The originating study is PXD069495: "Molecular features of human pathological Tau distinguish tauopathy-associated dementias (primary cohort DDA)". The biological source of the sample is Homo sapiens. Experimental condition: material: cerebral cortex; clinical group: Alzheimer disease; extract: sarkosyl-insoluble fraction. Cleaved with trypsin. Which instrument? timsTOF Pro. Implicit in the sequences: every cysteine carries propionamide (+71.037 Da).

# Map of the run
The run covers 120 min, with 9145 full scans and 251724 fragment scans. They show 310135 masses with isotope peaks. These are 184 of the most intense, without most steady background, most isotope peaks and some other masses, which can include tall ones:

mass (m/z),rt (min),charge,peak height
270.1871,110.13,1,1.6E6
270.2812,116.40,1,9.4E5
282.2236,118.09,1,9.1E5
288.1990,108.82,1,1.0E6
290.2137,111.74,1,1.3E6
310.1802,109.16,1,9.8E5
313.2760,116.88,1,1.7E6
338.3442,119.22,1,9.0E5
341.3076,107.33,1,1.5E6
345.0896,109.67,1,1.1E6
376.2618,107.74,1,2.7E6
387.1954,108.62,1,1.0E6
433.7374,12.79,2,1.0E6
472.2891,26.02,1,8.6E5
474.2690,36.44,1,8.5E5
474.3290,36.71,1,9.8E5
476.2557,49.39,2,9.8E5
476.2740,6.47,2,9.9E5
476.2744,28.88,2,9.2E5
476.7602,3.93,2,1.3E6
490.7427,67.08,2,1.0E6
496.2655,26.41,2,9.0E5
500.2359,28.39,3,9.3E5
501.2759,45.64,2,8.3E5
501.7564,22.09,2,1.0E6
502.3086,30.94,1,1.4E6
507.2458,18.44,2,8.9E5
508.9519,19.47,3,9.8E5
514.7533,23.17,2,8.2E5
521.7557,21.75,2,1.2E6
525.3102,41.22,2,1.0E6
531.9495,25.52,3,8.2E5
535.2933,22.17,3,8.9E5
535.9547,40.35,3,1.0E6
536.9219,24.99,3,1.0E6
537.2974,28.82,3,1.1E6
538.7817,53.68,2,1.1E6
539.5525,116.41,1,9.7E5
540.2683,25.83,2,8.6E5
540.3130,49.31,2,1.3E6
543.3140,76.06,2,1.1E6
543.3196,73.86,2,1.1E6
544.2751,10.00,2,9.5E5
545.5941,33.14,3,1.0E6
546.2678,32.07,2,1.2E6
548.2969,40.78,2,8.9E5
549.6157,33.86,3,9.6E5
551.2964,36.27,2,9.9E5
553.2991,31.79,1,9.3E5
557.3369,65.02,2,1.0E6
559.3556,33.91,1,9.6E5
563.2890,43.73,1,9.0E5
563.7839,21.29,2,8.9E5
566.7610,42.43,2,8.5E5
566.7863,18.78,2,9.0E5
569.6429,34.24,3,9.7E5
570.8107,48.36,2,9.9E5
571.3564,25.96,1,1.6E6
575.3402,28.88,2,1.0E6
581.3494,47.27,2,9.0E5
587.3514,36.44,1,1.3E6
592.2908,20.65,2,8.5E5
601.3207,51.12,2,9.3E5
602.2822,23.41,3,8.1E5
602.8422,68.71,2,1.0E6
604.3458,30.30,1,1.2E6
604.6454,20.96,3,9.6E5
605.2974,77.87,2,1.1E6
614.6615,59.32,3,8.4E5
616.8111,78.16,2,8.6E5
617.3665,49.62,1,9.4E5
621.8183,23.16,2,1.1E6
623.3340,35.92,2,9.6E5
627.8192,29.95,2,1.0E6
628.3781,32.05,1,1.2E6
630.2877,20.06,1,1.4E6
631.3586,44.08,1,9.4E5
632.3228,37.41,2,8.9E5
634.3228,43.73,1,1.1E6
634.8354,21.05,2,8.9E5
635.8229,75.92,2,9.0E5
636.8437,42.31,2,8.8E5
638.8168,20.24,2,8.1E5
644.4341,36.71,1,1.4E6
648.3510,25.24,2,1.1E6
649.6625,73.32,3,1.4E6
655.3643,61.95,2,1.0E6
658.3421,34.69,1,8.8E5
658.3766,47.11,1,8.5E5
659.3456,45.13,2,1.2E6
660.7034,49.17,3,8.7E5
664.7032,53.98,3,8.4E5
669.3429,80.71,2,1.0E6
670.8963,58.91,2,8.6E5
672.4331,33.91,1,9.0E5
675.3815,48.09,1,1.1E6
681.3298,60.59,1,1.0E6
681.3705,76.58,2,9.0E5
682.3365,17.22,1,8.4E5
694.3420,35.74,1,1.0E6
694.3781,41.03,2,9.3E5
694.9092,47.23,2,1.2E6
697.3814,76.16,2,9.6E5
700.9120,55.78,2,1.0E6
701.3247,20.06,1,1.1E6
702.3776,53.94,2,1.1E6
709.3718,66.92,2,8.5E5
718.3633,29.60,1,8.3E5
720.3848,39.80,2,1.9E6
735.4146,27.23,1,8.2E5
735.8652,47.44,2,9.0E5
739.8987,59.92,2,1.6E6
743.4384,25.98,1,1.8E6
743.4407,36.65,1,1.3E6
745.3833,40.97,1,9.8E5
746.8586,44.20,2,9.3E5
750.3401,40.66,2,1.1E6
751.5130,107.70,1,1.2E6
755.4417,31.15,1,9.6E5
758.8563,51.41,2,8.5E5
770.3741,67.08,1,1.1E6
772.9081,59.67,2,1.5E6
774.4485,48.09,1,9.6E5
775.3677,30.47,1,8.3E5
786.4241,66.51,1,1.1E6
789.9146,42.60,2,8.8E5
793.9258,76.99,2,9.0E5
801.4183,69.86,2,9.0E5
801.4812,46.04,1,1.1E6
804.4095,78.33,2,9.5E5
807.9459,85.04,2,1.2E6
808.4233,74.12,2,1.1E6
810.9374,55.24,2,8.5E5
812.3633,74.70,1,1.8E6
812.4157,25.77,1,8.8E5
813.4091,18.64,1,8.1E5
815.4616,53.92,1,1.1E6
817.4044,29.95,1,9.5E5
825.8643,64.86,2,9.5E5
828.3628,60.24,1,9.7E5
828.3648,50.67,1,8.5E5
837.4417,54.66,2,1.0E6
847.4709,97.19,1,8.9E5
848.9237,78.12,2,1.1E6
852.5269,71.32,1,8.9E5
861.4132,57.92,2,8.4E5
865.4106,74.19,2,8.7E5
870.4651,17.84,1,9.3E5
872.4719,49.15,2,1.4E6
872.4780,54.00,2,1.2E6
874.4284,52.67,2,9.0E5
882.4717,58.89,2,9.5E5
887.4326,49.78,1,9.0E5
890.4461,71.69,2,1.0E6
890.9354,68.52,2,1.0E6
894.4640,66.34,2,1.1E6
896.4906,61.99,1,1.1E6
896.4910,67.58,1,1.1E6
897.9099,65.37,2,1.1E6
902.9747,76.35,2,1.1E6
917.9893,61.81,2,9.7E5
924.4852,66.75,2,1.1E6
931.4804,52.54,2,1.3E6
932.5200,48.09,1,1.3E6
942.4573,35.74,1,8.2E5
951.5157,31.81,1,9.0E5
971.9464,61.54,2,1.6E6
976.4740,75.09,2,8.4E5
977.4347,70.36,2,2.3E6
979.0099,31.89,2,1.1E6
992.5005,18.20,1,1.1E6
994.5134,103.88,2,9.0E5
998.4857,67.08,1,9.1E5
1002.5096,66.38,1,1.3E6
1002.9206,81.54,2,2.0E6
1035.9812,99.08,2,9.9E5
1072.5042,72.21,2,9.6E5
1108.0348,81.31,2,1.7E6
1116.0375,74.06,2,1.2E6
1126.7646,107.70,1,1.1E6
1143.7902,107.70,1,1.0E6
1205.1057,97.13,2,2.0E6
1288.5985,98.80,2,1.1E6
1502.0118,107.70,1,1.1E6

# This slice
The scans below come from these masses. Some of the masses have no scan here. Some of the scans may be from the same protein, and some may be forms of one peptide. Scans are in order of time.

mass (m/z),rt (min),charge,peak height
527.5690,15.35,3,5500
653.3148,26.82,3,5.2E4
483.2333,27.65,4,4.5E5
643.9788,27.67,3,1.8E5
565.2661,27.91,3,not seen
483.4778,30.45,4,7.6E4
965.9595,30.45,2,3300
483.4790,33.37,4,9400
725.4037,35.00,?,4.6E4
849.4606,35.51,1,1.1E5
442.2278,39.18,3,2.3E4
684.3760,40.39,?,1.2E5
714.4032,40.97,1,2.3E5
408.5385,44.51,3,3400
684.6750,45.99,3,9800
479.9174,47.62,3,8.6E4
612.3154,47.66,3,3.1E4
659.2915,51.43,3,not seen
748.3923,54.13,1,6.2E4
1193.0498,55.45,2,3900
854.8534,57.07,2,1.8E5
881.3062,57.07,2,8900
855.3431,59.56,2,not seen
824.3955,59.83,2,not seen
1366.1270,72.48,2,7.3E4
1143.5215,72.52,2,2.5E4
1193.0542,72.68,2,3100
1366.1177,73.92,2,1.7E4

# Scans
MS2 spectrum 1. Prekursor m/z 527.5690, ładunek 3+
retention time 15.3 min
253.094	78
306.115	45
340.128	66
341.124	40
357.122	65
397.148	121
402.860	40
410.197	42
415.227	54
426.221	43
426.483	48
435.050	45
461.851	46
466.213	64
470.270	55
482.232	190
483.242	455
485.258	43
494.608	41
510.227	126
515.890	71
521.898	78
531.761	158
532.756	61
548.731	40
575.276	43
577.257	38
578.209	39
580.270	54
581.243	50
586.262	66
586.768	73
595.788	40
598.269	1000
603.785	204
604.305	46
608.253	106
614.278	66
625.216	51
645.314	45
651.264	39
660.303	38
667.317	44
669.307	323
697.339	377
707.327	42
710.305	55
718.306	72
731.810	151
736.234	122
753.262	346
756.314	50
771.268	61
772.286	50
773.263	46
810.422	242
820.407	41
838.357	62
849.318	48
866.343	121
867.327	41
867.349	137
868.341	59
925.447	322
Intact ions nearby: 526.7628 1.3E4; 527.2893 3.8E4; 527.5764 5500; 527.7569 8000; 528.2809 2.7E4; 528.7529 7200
Matched peaks: internal HD (253.094); internal SHD (340.128); b3-H2O (357.122); internal GSHD (397.148); y11³⁺ (402.860); y3 (426.221); y4-NH3 (466.213); y4 (483.242); y9²⁺ (531.761); y10²⁺ (575.276); y5-NH3 (581.243); y5 (598.269); y11²⁺ (603.785); y12-H2O²⁺ (660.303); y12²⁺ (669.307); y6 (697.339); b7-H2O (753.262); b7 (771.268); y7 (810.422); b8-H2O (866.343); b8-NH3 (867.327); y8 (925.447)
Top candidate: ENMGSHDIVDGNHR
Reliability: 0.99
From: Spectrin beta chain, non-erythrocytic 1 (SPTBN1, Q01082) (or a close relative)

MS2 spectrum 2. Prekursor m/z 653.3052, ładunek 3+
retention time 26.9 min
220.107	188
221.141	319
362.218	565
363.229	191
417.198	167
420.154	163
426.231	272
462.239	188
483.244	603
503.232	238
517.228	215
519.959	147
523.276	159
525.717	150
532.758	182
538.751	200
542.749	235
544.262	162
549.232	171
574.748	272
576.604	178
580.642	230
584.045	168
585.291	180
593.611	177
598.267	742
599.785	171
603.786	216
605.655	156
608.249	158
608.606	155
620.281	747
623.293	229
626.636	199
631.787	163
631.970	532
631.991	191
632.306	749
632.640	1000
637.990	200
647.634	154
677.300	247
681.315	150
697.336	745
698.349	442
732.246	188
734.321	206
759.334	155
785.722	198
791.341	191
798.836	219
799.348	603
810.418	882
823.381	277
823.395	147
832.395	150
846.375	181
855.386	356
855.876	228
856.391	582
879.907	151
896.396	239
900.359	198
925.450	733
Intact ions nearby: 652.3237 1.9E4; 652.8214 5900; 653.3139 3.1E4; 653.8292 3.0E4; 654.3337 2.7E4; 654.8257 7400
Matched peaks: nothing assigned
Top candidate: unassigned

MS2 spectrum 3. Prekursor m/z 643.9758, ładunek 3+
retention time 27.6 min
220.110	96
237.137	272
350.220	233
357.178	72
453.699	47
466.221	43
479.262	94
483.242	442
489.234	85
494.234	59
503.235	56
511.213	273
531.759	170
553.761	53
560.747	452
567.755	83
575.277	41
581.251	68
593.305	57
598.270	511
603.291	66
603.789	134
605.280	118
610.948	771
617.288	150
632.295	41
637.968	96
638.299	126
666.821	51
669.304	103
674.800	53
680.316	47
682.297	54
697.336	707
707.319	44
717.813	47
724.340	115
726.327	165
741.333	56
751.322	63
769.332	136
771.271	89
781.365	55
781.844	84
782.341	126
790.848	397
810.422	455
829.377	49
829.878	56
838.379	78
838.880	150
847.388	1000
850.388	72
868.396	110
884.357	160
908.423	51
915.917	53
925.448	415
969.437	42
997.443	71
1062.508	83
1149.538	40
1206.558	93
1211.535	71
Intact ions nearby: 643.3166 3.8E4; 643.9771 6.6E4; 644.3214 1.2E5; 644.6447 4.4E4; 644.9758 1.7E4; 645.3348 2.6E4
Against scan 1, this peptide measures about 349.22 Da heavier. Recurring here: that scan's y5, y6, y7, y8, y9²⁺, y10²⁺, y11²⁺ and y12²⁺.
Matched peaks: b2 (237.137); b3 (350.220); internal LEN (357.178); y4-NH3 (466.221); b4 (479.262); y4 (483.242); b9-H2O²⁺ (494.234); b9²⁺ (503.235); y9²⁺ (531.759); b10²⁺ (560.747); y10²⁺ (575.277); y5-NH3 (581.251); b5 (593.305); y5 (598.270); y11²⁺ (603.789); y16³⁺ (610.948); b11²⁺ (617.288); parent-H2O³⁺ (637.968); parent-NH3³⁺ (638.299); b12²⁺ (666.821); y12²⁺ (669.304); y6-NH3 (680.316); y6 (697.336); b6-NH3 (707.319); y13-NH3²⁺ (717.813); b6 (724.340); y13²⁺ (726.327); b7 (781.365); y14-H2O²⁺ (781.844); y14-NH3²⁺ (782.341); y14²⁺ (790.848); y7 (810.422); y15-H2O²⁺ (838.379); y15-NH3²⁺ (838.880); y15²⁺ (847.388); b8-H2O (850.388); b8 (868.396); y8-NH3 (908.423); y16²⁺ (915.917); y8 (925.448); y9 (1062.508); y10 (1149.538); y11 (1206.558)
Top candidate: VHLENMGSHDIVDGNHR
Reliability: 0.99
From: Spectrin beta chain, non-erythrocytic 1 (SPTBN1, Q01082) (or a close relative)

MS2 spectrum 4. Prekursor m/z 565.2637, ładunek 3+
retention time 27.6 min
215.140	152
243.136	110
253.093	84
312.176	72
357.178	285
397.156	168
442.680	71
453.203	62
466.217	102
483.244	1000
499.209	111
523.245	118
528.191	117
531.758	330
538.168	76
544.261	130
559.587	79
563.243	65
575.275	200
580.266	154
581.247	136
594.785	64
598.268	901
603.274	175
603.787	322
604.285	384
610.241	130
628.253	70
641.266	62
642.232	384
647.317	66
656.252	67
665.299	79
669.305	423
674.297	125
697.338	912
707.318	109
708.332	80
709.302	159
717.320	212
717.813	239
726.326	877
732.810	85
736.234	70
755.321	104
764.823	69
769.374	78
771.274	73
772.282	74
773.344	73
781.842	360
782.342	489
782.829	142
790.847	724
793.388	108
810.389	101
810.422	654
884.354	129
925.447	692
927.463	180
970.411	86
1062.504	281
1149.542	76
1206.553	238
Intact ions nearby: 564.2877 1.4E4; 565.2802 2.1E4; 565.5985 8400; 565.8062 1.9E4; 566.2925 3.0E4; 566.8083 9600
Against scan 1, the neutral mass is about 113.08 Da heavier. Recurring here: scan 1's y5, y6, y7, y8, y9²⁺, y10²⁺, y11²⁺ and y12²⁺. Shifted by that mass: that scan's b7 to 884.354 (b8 here).
Matched peaks: a2 (215.140); b2 (243.136); internal HD (253.093); y2 (312.176); b3 (357.178); b8²⁺ (442.680); y4-NH3 (466.217); y4 (483.244); y9-NH3²⁺ (523.245); y9²⁺ (531.758); parent-NH3³⁺ (559.587); y10²⁺ (575.275); y5-H2O (580.266); y5-NH3 (581.247); y11-H2O²⁺ (594.785); y5 (598.268); y11²⁺ (603.787); y11²⁺+i (604.285); y12²⁺ (669.305); y6 (697.338); y13-H2O²⁺ (717.320); y13-NH3²⁺ (717.813); y13²⁺ (726.326); y14-H2O²⁺ (781.842); y14-NH3²⁺ (782.342); y14²⁺ (790.847); y7-NH3 (793.388); y7 (810.422); b8 (884.354); y8 (925.447); y9 (1062.504); y10 (1149.542); y11 (1206.553)
Top candidate: LENMGSHDIVDGNHR
Reliability: 0.99
From: Spectrin beta chain, non-erythrocytic 1 (SPTBN1, Q01082) (or a close relative)

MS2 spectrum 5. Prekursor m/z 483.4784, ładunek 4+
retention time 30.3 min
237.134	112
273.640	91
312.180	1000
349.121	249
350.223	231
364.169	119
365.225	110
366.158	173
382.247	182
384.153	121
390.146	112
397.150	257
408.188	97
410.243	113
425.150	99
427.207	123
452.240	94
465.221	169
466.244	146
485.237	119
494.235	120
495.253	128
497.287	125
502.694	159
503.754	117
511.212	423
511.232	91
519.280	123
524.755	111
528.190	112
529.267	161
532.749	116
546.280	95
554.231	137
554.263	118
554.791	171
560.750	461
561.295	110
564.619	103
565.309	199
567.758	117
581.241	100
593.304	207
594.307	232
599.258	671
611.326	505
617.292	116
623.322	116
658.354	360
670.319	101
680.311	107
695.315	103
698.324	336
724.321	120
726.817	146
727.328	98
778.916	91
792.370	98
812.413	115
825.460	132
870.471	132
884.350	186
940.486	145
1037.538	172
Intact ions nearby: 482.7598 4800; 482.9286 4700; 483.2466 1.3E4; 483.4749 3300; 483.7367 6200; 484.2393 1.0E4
Against scan 3, the neutral mass is about 0.98 Da heavier. The peaks in common include that scan's b2, b3, b5, b10²⁺ and b11²⁺. Shifted by that mass, divided by the ion's charge: scan 3's y5 to 599.258, y6 to 698.324, y13²⁺ to 726.817.
Matched peaks: b2 (237.134); y2 (312.180); b3 (350.223); internal NMGS (390.146); internal GSHD (397.150); y3 (427.207); b9-H2O²⁺ (494.235); b10²⁺ (560.750); a5 (565.309); y5-H2O (581.241); b5 (593.304); y5 (599.258); b11²⁺ (617.292); y6-H2O (680.311); y6 (698.324); y13²⁺ (726.817)
Top candidate: VHLENMGSHDIVDGN[+0.9840]HR
Reliability: 0.98
From: Spectrin beta chain, non-erythrocytic 1 (SPTBN1, Q01082) (or a close relative)

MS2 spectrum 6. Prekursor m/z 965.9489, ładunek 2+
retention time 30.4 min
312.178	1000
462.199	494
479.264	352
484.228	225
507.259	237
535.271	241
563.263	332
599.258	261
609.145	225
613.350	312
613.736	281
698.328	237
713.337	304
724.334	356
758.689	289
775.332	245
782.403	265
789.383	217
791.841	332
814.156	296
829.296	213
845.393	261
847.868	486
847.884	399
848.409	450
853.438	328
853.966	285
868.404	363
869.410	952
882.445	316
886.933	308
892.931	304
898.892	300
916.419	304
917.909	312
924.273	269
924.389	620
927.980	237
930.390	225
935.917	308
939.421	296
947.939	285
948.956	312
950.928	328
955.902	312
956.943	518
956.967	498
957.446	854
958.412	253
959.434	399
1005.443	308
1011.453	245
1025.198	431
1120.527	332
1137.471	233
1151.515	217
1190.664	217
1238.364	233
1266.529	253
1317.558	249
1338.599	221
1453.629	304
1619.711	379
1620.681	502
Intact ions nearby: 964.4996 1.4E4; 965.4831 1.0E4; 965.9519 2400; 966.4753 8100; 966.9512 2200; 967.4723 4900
Same neutral mass as scan 5, in a different charge state and at about the same time. Recurring here: that scan's y2, y5 and y6.
Matched peaks: y2 (312.178); b4 (479.264); y4 (484.228); y5 (599.258); y6 (698.328); b6 (724.334); y15²⁺ (847.884); b8 (868.404); y16²⁺ (916.419); parent-H2O²⁺ (956.943); parent-NH3²⁺ (957.446); b9 (1005.443); y12 (1338.599); b15 (1619.711)
Top candidate: VHLENMGSHDIVDGN[+0.9840]HR
Reliability: 0.99
From: Spectrin beta chain, non-erythrocytic 1 (SPTBN1, Q01082) (or a close relative)

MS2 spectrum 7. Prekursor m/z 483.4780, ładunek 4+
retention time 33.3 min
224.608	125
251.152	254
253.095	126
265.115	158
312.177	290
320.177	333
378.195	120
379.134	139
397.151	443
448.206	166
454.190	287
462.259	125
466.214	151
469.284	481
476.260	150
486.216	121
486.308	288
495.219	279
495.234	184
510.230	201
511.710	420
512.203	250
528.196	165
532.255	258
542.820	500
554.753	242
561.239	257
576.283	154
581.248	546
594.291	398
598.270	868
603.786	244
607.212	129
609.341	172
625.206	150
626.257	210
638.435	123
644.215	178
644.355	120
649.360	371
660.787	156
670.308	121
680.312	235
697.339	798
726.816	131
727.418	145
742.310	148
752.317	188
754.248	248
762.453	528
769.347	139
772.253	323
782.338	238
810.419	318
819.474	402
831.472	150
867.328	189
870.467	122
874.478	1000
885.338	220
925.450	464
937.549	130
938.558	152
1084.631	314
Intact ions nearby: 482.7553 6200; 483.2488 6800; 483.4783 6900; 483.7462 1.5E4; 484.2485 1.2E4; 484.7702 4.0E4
Compared with scan 3, the neutral mass is about 0.98 Da heavier. Recurring here: scan 3's y5, y6, y7, y8 and y11²⁺. Shifted by that mass, divided by the ion's charge: scan 3's b5 to 594.291, b10²⁺ to 561.239, y13²⁺ to 726.816.
Matched peaks: y2 (312.177); y4-NH3 (466.214); b9-NH3²⁺ (495.219); b10²⁺ (561.239); b5-H2O (576.283); y5-NH3 (581.248); b5 (594.291); y5 (598.270); y11²⁺ (603.786); y12-NH3²⁺ (660.787); y6-NH3 (680.312); y6 (697.339); y13²⁺ (726.816); y7 (810.419); y8 (925.450)
Top candidate: VHLEN[+0.9840]MGSHDIVDGNHR
Reliability: 0.98
From: Spectrin beta chain, non-erythrocytic 1 (SPTBN1, Q01082) (or a close relative)

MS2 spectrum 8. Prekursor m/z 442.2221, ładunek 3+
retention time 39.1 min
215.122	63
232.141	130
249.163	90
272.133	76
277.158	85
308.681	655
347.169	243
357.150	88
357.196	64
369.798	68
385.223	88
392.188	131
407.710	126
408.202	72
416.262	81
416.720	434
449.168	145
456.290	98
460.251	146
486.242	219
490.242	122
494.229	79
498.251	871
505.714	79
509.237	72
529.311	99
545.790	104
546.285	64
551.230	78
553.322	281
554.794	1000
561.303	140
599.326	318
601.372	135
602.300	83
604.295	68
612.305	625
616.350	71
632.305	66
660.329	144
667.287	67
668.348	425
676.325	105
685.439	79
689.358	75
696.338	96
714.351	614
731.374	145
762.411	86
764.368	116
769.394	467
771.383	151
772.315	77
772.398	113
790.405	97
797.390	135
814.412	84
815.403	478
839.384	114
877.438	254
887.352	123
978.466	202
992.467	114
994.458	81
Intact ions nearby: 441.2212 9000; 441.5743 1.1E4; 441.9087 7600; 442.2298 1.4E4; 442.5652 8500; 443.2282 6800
Matched peaks: y2 (232.141); internal LY-CO (249.163); internal LY (277.158); y5²⁺ (308.681); y3 (347.169); internal DLR (385.223); y7-H2O²⁺ (407.710); y7-NH3²⁺ (408.202); y7²⁺ (416.720); y4-NH3 (486.242); y8²⁺ (498.251); y9-H2O²⁺ (545.790); y9-NH3²⁺ (546.285); y9²⁺ (554.794); y5-NH3 (599.326); y10²⁺ (612.305); y5 (616.350); y6-NH3 (714.351); y6 (731.374); y7-H2O (814.412); y7-NH3 (815.403); y8-NH3 (978.466)
Top candidate: TDLYTDLRDGR
Reliability: 0.99
From: Spectrin beta chain, non-erythrocytic 1 (SPTBN1, Q01082)

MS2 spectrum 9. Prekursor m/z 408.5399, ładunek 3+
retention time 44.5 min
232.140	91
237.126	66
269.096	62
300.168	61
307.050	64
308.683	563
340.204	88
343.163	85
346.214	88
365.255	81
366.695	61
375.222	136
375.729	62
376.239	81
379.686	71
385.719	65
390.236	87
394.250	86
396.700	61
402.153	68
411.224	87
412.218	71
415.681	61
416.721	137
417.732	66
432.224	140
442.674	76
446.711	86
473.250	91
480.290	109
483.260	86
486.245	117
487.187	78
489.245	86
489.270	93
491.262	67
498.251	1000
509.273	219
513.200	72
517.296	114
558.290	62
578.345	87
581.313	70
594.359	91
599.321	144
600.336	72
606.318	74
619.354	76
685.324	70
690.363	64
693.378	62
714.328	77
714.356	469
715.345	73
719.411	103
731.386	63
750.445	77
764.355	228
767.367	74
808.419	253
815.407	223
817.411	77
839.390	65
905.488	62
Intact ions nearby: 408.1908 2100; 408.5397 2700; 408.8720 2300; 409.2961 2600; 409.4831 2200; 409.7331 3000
Against scan 8, this peptide measures about 101.05 Da lighter. Recurring here: that scan's y2, y5²⁺, y6, y7²⁺ and y8²⁺.
Matched peaks: y2 (232.140); y5-NH3²⁺ (300.168); y5²⁺ (308.683); y7²⁺ (416.721); y4-NH3 (486.245); y8-H2O²⁺ (489.245); y8²⁺ (498.251); y5-NH3 (599.321); y6-NH3 (714.356); y6 (731.386); y7-NH3 (815.407)
Top candidate: DLYTDLRDGR
Reliability: 0.99
From: Spectrin beta chain, non-erythrocytic 1 (SPTBN1, Q01082)

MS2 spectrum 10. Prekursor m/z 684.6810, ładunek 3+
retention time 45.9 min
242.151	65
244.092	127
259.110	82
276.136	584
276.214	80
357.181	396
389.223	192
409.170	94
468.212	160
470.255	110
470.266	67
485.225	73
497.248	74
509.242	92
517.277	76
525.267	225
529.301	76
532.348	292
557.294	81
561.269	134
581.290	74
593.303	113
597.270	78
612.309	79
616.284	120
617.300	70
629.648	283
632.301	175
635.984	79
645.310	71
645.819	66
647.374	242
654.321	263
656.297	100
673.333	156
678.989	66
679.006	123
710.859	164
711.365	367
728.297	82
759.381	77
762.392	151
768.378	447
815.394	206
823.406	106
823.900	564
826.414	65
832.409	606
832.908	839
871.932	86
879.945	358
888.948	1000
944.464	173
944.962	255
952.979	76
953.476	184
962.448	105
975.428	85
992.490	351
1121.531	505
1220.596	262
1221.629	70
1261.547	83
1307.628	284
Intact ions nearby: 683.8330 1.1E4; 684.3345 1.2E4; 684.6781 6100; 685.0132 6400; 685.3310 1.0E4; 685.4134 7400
Matched peaks: internal QI (242.151); internal QD (244.092); b2-NH3 (259.110); b2 (276.136); b3 (389.223); b4 (517.277); y4 (532.348); y9²⁺ (561.269); b5 (632.301); y11-H2O²⁺ (645.310); y11-NH3²⁺ (645.819); y5 (647.374); y11²⁺ (654.321); parent-NH3³⁺ (679.006); y12²⁺ (710.859); y13-H2O²⁺ (759.381); y6 (762.392); y13²⁺ (768.378); b7-NH3 (815.394); y14-H2O²⁺ (823.406); y14-NH3²⁺ (823.900); b7 (832.409); y15-H2O²⁺ (879.945); y15²⁺ (888.948); b16-H2O²⁺ (944.464); b16-NH3²⁺ (944.962); y16²⁺ (952.979); b16²⁺ (953.476); y8 (992.490); y9 (1121.531); y10 (1220.596); y11 (1307.628)
Top candidate: FQIQDISVETEDN[+0.9840]KEKK
Reliability: 0.99
From: Spectrin beta chain, non-erythrocytic 1 (SPTBN1, Q01082) (or a close relative)

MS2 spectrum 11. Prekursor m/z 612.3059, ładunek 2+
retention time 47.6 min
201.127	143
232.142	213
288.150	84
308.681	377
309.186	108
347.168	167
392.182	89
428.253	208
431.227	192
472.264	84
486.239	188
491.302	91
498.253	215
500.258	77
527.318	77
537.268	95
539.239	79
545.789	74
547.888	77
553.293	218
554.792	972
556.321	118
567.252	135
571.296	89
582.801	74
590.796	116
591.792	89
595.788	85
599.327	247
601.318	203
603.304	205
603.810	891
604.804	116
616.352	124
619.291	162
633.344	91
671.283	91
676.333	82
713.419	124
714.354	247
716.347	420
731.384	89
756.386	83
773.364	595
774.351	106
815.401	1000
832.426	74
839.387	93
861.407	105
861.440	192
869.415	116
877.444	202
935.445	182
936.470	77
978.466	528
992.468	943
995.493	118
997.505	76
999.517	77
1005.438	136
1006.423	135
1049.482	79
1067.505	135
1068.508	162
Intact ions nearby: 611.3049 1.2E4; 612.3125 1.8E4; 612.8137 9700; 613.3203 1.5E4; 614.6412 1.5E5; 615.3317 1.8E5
Same neutral mass as scan 9, at another charge, but 3 min later. Recurring here: scan 9's y2, y5²⁺, y6 and y8²⁺.
Matched peaks: y2 (232.142); y5²⁺ (308.681); y3 (347.168); b3 (392.182); y4-NH3 (486.239); y8²⁺ (498.253); y9-H2O²⁺ (545.789); y9²⁺ (554.792); y5-NH3 (599.327); parent-H2O²⁺ (603.304); y5 (616.352); y6-NH3 (714.354); y6 (731.384); y7-NH3 (815.401); y7 (832.426); b7 (877.444); y8-NH3 (978.466); b8 (992.468); y8 (995.493); b9 (1049.482)
Top candidate: DLYTDLRDGR
Reliability: 0.99
From: Spectrin beta chain, non-erythrocytic 1 (SPTBN1, Q01082)

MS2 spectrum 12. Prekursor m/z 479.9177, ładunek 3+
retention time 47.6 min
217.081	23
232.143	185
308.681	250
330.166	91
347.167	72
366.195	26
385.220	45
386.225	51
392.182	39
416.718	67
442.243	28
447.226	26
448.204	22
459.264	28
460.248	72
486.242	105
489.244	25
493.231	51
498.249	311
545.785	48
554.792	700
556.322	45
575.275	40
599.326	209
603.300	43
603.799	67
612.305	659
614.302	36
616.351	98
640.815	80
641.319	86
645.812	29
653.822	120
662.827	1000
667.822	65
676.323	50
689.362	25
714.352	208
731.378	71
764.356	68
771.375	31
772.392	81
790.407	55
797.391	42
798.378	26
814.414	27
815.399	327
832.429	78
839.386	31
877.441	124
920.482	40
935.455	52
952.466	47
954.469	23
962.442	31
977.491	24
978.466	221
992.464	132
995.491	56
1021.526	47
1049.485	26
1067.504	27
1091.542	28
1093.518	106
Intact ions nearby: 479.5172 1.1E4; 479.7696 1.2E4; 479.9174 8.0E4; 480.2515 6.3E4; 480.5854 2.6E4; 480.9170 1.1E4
Relative to scan 8, this peptide measures about 113.09 Da heavier. Recurring here: scan 8's y3, y5, y5²⁺, y6, y7²⁺, y8²⁺, y9²⁺ and y10²⁺.
Matched peaks: internal TD (217.081); y2 (232.143); y5²⁺ (308.681); b3 (330.166); y3 (347.167); y6²⁺ (366.195); internal DLR (385.220); internal DLY (392.182); y7²⁺ (416.718); internal LRDG (442.243); y4-NH3 (486.242); y8-H2O²⁺ (489.244); internal TDLY (493.231); y8²⁺ (498.249); y9-H2O²⁺ (545.785); y9²⁺ (554.792); y5-NH3 (599.326); y10-H2O²⁺ (603.300); b10²⁺ (603.799); y10²⁺ (612.305); y5 (616.351); y11-H2O²⁺ (653.822); y11²⁺ (662.827); y6-NH3 (714.352); y6 (731.378); y7-H2O (814.414); y7-NH3 (815.399); y7 (832.429); y8-H2O (977.491); y8-NH3 (978.466); y8 (995.491); y9-NH3 (1091.542)
Top candidate: ITDLYTDLRDGR
Reliability: 0.99
From: Spectrin beta chain, non-erythrocytic 1 (SPTBN1, Q01082)

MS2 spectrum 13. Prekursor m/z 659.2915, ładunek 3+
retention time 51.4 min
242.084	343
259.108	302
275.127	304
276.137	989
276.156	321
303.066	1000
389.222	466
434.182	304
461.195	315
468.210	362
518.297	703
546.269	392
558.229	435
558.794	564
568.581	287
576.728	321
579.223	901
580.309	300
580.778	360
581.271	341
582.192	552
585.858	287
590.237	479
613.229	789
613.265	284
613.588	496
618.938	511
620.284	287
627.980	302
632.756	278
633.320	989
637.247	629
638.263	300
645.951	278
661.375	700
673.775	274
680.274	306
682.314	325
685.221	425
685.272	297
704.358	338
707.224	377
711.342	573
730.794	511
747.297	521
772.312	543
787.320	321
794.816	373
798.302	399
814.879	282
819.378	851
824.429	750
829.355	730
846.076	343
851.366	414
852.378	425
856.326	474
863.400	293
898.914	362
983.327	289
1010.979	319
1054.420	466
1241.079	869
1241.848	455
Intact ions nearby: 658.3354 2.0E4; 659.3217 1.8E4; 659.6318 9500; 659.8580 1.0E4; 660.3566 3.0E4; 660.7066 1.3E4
Matched peaks: b2-NH3 (259.108); b2 (276.137); y2 (276.156); b3 (389.222); y4 (518.297); y9²⁺ (546.269); y10-H2O²⁺ (580.778); y10-NH3²⁺ (581.271); y5 (633.320); b5 (685.221); b6 (798.302)
Top candidate: FQIQDISVETEDNKEK with an iron(III) ion in place of three protons (+52.911 Da); the site is not settled
Reliability: 0.90
From: Spectrin beta chain, non-erythrocytic 1 (SPTBN1, Q01082) (or a close relative)

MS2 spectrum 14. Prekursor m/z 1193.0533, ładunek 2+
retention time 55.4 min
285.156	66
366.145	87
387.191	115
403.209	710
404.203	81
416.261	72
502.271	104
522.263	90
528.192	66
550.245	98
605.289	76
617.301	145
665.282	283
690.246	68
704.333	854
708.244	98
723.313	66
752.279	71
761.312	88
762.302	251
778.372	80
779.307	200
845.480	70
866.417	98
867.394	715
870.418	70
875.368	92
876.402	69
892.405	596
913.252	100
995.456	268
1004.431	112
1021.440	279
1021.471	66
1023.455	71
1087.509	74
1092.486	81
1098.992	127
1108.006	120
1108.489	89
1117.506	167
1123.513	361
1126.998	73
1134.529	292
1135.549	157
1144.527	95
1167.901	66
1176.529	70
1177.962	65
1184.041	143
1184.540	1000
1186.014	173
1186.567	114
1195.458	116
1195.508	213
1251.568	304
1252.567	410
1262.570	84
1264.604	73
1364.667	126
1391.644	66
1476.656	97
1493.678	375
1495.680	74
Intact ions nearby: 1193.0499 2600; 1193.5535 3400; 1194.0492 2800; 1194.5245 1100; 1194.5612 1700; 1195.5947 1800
Matched peaks: b4 (387.191); y3 (403.209); y4 (502.271); b5 (550.245); y5 (617.301); b6 (665.282); y6 (704.333); b7-H2O (761.312); b7-NH3 (762.302); b7 (779.307); y7 (867.394); b8-NH3 (875.368); b8 (892.405); y8 (995.456); b9-NH3 (1004.431); b9 (1021.440); y18-H2O²⁺ (1098.992); y18²⁺ (1108.006); b10-NH3 (1117.506); y9 (1123.513); b10 (1134.529); parent-H2O²⁺ (1184.041); parent-NH3²⁺ (1184.540); y10 (1251.568); y10+i (1252.567); b11 (1262.570); y11 (1364.667); y12-NH3 (1476.656); y12 (1493.678)
Top candidate: VATDYDNIEIQQQYSDVNNR
Reliability: 0.99
From: Spectrin beta chain, non-erythrocytic 1 (SPTBN1, Q01082)

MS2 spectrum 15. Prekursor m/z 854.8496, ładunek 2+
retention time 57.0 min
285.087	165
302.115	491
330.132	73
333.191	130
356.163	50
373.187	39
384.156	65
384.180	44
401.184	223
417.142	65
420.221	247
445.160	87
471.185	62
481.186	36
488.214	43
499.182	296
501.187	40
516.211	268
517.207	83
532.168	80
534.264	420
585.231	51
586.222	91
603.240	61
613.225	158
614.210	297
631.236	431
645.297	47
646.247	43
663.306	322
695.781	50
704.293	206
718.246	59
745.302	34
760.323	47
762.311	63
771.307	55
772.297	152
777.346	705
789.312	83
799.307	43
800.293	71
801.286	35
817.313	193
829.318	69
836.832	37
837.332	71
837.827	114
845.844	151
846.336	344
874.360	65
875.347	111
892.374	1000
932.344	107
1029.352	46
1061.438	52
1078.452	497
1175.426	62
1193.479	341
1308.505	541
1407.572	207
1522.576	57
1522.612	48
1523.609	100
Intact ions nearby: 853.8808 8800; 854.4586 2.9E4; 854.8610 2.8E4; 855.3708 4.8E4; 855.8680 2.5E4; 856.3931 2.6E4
Matched peaks: b2 (302.115); internal DVD (330.132); y3 (333.191); a3 (373.187); b3 (401.184); internal DDW (417.142); y4 (420.221); internal DVDD (445.160); a4 (488.214); b4 (516.211); internal DDWD (532.168); y5 (534.264); a5 (603.240); b5-H2O (613.225); b5 (631.236); y6-H2O (645.297); y11-NH3²⁺ (646.247); y6 (663.306); y12-NH3²⁺ (695.781); y12²⁺ (704.293); y7-NH3 (760.323); y7 (777.346); b6-H2O (799.307); b6 (817.313); parent-H2O²⁺ (845.844); parent-NH3²⁺ (846.336); y8-H2O (874.360); y8-NH3 (875.347); y8 (892.374); b7 (932.344); b8-NH3 (1029.352); y9-NH3 (1061.438); y9 (1078.452); b9 (1175.426); y10 (1193.479); y11 (1308.505); y12 (1407.572); y13 (1522.612)
Top candidate: WDVDDWDNENSSAR
Reliability: 0.99
From: Spectrin beta chain, non-erythrocytic 1 (SPTBN1, Q01082)

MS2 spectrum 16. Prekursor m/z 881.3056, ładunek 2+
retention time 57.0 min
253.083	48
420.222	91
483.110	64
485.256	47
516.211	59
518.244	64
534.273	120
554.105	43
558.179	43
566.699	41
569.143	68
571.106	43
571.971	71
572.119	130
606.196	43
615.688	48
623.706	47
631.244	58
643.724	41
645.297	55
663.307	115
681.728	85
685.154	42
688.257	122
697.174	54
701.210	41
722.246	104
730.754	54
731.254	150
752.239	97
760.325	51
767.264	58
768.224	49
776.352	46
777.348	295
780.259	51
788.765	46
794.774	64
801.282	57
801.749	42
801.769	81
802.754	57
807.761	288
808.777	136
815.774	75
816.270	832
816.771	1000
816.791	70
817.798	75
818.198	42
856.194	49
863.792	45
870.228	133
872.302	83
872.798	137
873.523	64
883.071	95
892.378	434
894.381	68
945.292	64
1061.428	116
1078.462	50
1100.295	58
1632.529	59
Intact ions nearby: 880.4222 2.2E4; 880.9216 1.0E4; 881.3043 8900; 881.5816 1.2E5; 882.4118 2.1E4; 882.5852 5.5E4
Relative to scan 15, the neutral mass is about 52.91 Da heavier. Recurring here: scan 15's b4, y4, y5, y6, y7, y8 and y9. Shifted by that mass, divided by the ion's charge: that scan's b6 to 870.228, y12²⁺ to 730.754.
Matched peaks: y4 (420.222); b4 (516.211); y5 (534.273); y10²⁺ (623.706); y6-H2O (645.297); y6 (663.307); y12-NH3²⁺ (722.246); y12²⁺ (730.754); y7-NH3 (760.325); y7 (777.348); b6 (870.228); parent-H2O²⁺ (872.302); parent-NH3²⁺ (872.798); y8 (892.378); y9-NH3 (1061.428); y9 (1078.462)
Top candidate: WDVDDWDNENSSAR with an iron(III) ion in place of three protons (+52.911 Da) (unlocalised)
Reliability: 0.90
From: Spectrin beta chain, non-erythrocytic 1 (SPTBN1, Q01082)

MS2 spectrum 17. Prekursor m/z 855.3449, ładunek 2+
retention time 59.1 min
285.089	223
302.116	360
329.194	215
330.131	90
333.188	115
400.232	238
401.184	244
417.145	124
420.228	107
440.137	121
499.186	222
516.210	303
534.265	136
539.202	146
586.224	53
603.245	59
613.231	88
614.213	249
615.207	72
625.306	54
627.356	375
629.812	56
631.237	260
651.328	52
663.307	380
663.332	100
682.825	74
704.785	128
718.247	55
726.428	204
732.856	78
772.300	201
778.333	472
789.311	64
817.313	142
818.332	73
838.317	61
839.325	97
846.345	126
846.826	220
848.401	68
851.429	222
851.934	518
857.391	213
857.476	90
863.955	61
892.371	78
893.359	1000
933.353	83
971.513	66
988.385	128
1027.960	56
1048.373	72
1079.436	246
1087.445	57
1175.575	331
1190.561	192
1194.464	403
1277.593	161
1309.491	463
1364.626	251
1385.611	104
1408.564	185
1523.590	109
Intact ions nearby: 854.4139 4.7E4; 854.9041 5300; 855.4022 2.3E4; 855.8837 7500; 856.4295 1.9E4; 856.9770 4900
Relative to scan 15, this peptide measures about 0.99 Da heavier. The peaks in common include that scan's b2, b3, b4, b5, b6, y3, y5 and y6. Moved by the same mass: scan 15's y7 to 778.333, y8 to 893.359, y9 to 1079.436, y10 to 1194.464, y11 to 1309.491.
Matched peaks: b2 (302.116); internal DVD (330.131); y3 (333.188); b3 (401.184); b4 (516.210); y5 (534.265); a5 (603.245); b5-H2O (613.231); b5 (631.237); y6 (663.307); y12²⁺ (704.785); y7 (778.333); b6 (817.313); parent-NH3²⁺ (846.826); y8 (893.359); y9 (1079.436); y10 (1194.464); y11 (1309.491); y12 (1408.564); y13 (1523.590)
Top candidate: WDVDDWDN[+0.9840]ENSSAR
Reliability: 0.99
From: Spectrin beta chain, non-erythrocytic 1 (SPTBN1, Q01082)

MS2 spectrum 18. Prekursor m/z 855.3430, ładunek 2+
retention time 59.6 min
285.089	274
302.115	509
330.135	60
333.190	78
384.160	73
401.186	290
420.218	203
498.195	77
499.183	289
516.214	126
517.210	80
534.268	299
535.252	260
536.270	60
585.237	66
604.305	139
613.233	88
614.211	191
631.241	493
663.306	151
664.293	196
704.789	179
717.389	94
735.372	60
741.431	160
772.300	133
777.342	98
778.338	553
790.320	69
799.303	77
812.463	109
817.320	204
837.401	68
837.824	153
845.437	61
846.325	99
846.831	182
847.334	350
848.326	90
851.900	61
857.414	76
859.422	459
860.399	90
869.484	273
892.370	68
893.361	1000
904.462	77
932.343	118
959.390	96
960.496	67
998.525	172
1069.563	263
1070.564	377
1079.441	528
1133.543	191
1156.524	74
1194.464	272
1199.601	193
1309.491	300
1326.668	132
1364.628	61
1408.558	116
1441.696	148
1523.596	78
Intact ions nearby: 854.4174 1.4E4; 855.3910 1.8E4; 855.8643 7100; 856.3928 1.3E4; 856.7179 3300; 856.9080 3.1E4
The same precursor as scan 17 and at about the same time. A modification may sit on another residue here, which would move the fragments between the two sites. Shared peaks include that scan's y7, y8, y9, y10, y11, y12, y12²⁺ and y13.
Matched peaks: b2 (302.115); y3 (333.190); b3 (401.186); y4 (420.218); b4-H2O (498.195); b4 (516.214); y5 (535.252); b5-H2O (613.233); b5 (631.241); y6 (664.293); y12²⁺ (704.789); y7 (778.338); b6-H2O (799.303); b6 (817.320); parent-H2O²⁺ (846.325); parent-NH3²⁺ (846.831); parent-NH3²⁺+i (847.334); y8 (893.361); b7 (932.343); y9 (1079.441); y10 (1194.464); y11 (1309.491); y12 (1408.558); y13 (1523.596)
Top candidate: WDVDDWDNEN[+0.9840]SSAR
Reliability: 0.65
Competing matches: WDVDDWDN[+0.9840]ENSSAR, 0.35
Same sequence; the site is what is uncertain.
From: Spectrin beta chain, non-erythrocytic 1 (SPTBN1, Q01082)

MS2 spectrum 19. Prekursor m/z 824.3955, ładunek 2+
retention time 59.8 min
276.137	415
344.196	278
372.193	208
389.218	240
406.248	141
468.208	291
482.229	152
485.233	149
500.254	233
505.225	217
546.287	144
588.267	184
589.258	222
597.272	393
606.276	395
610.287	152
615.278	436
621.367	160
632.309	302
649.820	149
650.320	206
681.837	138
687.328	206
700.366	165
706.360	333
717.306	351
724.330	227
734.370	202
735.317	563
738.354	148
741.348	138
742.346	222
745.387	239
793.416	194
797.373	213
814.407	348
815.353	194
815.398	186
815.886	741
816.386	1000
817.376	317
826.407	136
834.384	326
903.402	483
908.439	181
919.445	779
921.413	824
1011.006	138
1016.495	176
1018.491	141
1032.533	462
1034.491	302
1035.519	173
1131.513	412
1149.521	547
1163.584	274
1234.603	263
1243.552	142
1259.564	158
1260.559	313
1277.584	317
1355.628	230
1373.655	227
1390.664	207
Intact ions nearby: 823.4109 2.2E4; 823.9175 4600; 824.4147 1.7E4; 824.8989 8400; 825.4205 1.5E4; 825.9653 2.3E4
Compared with scan 10, the neutral mass is about 404.24 Da lighter. The peaks in common include that scan's b2, b3 and b5. Shifted by that mass: that scan's y11 to 903.402 (y8 here).
Matched peaks: b2 (276.137); b3-NH3 (372.193); b3 (389.218); internal QIQD (485.233); b4-NH3 (500.254); y4 (505.225); y5-H2O (588.267); y5-NH3 (589.258); y5 (606.276); b5-NH3 (615.278); b5 (632.309); y6-H2O (717.306); y6 (735.317); y13-NH3²⁺ (742.346); b6 (745.387); b7-NH3 (797.373); b7 (814.407); parent-H2O²⁺ (815.398); parent-NH3²⁺ (815.886); y7-H2O (816.386); y7 (834.384); y8 (903.402); y9 (1016.495); y10 (1131.513); y11 (1259.564); y12-NH3 (1355.628)
Top candidate: FQIQDIS[-18.0106]VETEDNK
Reliability: 0.80
Competing matches: another sequence or form, 0.20
From: Spectrin beta chain, non-erythrocytic 1 (SPTBN1, Q01082) (or a close relative), if the peptide is right

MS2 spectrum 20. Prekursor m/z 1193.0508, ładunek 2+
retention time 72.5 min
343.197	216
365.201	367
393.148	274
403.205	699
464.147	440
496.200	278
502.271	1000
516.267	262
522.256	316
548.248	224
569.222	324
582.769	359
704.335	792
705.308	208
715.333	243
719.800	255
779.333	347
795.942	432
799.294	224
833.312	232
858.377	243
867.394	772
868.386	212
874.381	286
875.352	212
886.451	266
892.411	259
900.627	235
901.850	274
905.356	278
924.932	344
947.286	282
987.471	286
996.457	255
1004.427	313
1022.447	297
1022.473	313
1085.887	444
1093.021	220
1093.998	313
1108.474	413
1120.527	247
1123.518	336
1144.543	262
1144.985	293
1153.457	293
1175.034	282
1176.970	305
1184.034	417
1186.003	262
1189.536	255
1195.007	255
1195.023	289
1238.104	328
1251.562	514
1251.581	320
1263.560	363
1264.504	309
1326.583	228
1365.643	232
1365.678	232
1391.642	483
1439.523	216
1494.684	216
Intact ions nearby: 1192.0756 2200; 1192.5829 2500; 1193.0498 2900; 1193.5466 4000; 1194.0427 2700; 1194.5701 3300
The same precursor as scan 14, but 17 min later. The peaks in common include that scan's b8, y3, y4, y6, y7, y9 and y10.
Matched peaks: y3 (403.205); y4 (502.271); internal QQQY (548.248); y6 (704.335); b7 (779.333); y7 (867.394); b8-H2O (874.381); b8 (892.411); b9-NH3 (1004.427); y9 (1123.518); parent-H2O²⁺ (1184.034); y10 (1251.581)
Top candidate: VATDYDNIEIQQQYSDVNNR
Reliability: 0.85
Competing matches: another sequence or form, 0.15
From: Spectrin beta chain, non-erythrocytic 1 (SPTBN1, Q01082)

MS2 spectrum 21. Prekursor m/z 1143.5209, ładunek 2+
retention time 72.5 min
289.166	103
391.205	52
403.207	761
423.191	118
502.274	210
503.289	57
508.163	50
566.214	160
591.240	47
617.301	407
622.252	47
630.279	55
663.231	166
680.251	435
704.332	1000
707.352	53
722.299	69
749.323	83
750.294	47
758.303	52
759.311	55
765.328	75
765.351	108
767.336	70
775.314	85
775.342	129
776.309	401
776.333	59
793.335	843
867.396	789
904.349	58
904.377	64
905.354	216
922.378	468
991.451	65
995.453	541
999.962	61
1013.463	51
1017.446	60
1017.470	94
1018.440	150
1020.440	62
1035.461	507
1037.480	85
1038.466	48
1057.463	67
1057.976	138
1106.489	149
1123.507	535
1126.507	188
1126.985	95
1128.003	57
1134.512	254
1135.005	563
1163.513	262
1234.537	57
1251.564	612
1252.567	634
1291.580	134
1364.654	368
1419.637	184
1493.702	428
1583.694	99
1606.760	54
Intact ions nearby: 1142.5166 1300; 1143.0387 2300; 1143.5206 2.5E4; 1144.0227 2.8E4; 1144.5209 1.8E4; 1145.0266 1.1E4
Compared with scan 20, this peptide measures about 99.06 Da lighter. The peaks in common include scan 20's y3, y4, y6, y7, y9 and y10. Moved by the same mass: that scan's b8 to 793.335 (b7 here).
Matched peaks: y2 (289.166); y3 (403.207); y4 (502.274); b5 (566.214); y5 (617.301); b6-NH3 (663.231); b6 (680.251); y6 (704.332); b7-NH3 (776.309); b7 (793.335); y7 (867.396); b8-H2O (904.377); b8-NH3 (905.354); b8 (922.378); y16-NH3²⁺ (991.451); y8 (995.453); y16²⁺ (999.962); b9-H2O (1017.446); b9-NH3 (1018.440); b9 (1035.461); y17²⁺ (1057.463); y9-NH3 (1106.489); y9 (1123.507); parent-H2O²⁺ (1134.512); parent-NH3²⁺ (1135.005); b10 (1163.513); y10-NH3 (1234.537); y10 (1251.564); y10+i (1252.567); b11 (1291.580); y11 (1364.654); b12 (1419.637); y12 (1493.702)
Top candidate: ATDYDNIEIQQQYSDVNNR
Reliability: 0.99
From: Spectrin beta chain, non-erythrocytic 1 (SPTBN1, Q01082)

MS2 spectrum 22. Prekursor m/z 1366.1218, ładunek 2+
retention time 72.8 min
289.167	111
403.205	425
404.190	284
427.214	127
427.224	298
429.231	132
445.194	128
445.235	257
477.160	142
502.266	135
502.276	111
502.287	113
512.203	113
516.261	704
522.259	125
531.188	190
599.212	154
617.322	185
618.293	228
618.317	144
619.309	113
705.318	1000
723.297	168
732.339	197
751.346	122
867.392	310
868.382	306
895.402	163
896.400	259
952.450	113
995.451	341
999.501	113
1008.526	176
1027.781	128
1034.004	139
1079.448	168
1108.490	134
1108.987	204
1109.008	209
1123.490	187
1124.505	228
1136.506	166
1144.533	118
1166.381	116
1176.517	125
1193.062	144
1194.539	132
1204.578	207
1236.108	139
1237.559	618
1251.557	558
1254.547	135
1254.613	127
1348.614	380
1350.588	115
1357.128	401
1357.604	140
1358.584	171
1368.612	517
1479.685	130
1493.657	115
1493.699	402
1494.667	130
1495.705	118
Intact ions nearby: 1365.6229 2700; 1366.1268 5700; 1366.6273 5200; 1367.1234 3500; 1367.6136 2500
Relative to scan 14, this peptide measures about 346.14 Da heavier. The peaks in common include that scan's y3, y4, y7, y8, y9, y10 and y12. Moved by the same mass: that scan's b5 to 896.400 (b8 here).
Matched peaks: y2 (289.167); y3 (403.205); y4 (502.276); b6 (618.317); y7 (867.392); b8 (896.400); y8 (995.451); y9 (1123.490); y20²⁺ (1193.062); y10 (1251.557); b12-NH3 (1350.588); parent-H2O²⁺ (1357.128); parent-NH3²⁺ (1357.604); y12 (1493.699)
Top candidate: [+43.0058]-TTTVATDYDNIEIQQQYSDVNNR
Reliability: 0.60
Competing matches: another sequence or form, 0.40
From: Spectrin beta chain, non-erythrocytic 1 (SPTBN1, Q01082), if the peptide is right

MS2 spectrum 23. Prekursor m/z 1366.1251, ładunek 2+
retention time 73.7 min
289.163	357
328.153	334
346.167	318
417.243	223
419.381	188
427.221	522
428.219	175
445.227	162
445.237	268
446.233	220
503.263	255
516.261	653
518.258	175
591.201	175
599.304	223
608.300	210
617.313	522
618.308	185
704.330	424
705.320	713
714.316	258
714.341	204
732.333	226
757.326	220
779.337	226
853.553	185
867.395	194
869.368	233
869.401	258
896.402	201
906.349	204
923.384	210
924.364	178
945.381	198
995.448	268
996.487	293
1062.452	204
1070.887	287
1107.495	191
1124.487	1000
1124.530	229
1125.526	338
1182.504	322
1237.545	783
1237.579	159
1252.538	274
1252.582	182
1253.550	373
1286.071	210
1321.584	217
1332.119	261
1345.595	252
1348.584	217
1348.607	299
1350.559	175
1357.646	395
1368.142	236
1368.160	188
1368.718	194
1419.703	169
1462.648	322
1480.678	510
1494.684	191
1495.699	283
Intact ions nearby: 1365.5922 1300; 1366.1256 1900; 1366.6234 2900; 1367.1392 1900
Matched peaks: y2 (289.163); b4-H2O (428.219); b6 (618.308); y6 (704.330); y7 (867.395); b8 (896.402); y8 (995.448); b12-NH3 (1350.559); b13-H2O (1462.648); b13 (1480.678)
Top candidate: [+43.0058]-TTTVATDYDNIEIQQQYSDVNNR
Reliability: 0.35
Competing matches: another sequence or form, 0.65
From: Spectrin beta chain, non-erythrocytic 1 (SPTBN1, Q01082), if the peptide is right

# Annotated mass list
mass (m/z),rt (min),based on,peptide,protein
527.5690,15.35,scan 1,ENMGSHDIVDGNHR,SPTBN1 (or a close relative)
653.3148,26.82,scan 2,unassigned,-
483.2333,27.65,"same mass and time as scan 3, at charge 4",VHLENMGSHDIVDGNHR,SPTBN1 (or a close relative)
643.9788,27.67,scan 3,VHLENMGSHDIVDGNHR,SPTBN1 (or a close relative)
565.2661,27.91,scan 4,LENMGSHDIVDGNHR,SPTBN1 (or a close relative)
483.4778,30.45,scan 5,VHLENMGSHDIVDGN[+0.9840]HR,SPTBN1 (or a close relative)
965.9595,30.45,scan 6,VHLENMGSHDIVDGN[+0.9840]HR,SPTBN1 (or a close relative)
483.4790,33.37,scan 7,VHLEN[+0.9840]MGSHDIVDGNHR,SPTBN1 (or a close relative)
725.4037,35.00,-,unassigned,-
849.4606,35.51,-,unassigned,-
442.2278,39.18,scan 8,TDLYTDLRDGR,SPTBN1
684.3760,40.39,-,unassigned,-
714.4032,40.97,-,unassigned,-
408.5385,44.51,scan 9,DLYTDLRDGR,SPTBN1
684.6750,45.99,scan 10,FQIQDISVETEDN[+0.9840]KEKK,SPTBN1 (or a close relative)
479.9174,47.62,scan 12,ITDLYTDLRDGR,SPTBN1
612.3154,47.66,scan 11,DLYTDLRDGR,SPTBN1
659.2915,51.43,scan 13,"FQIQDISVETEDNKEK plus an iron(III) ion in place of three protons (+52.911 Da), site not determined",SPTBN1 (or a close relative)
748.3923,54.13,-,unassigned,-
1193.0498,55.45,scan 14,VATDYDNIEIQQQYSDVNNR,SPTBN1
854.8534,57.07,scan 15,WDVDDWDNENSSAR,SPTBN1
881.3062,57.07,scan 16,"WDVDDWDNENSSAR, carrying an iron(III) ion in place of three protons (+52.911 Da) at an undetermined site",SPTBN1
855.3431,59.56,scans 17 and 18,WDVDDWDN[+0.9840]ENSSAR,SPTBN1
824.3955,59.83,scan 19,FQIQDIS[-18.0106]VETEDNK (uncertain),"SPTBN1 (or a close relative), if the peptide is right"
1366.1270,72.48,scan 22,[+43.0058]-TTTVATDYDNIEIQQQYSDVNNR (uncertain),"SPTBN1, if the peptide is right"
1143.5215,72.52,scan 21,ATDYDNIEIQQQYSDVNNR,SPTBN1
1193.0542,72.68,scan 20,VATDYDNIEIQQQYSDVNNR,SPTBN1
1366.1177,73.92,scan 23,[+43.0058]-TTTVATDYDNIEIQQQYSDVNNR (only a guess),"SPTBN1, if the peptide is right"

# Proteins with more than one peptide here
- Scans 1, 3, 4, 5, 6, 7, 8, 9, 10, 11, 12, 13, 14, 15, 16, 17, 18, 20 and 21: 11 peptides of Spectrin beta chain, non-erythrocytic 1 (SPTBN1, Q01082). These scans cover residues 5-38, 75-86, 128-144 and 157-173 of its 2364 residues. 5 of the peptides could also come from a close relative. Scans 19, 22 and 23 may belong here too.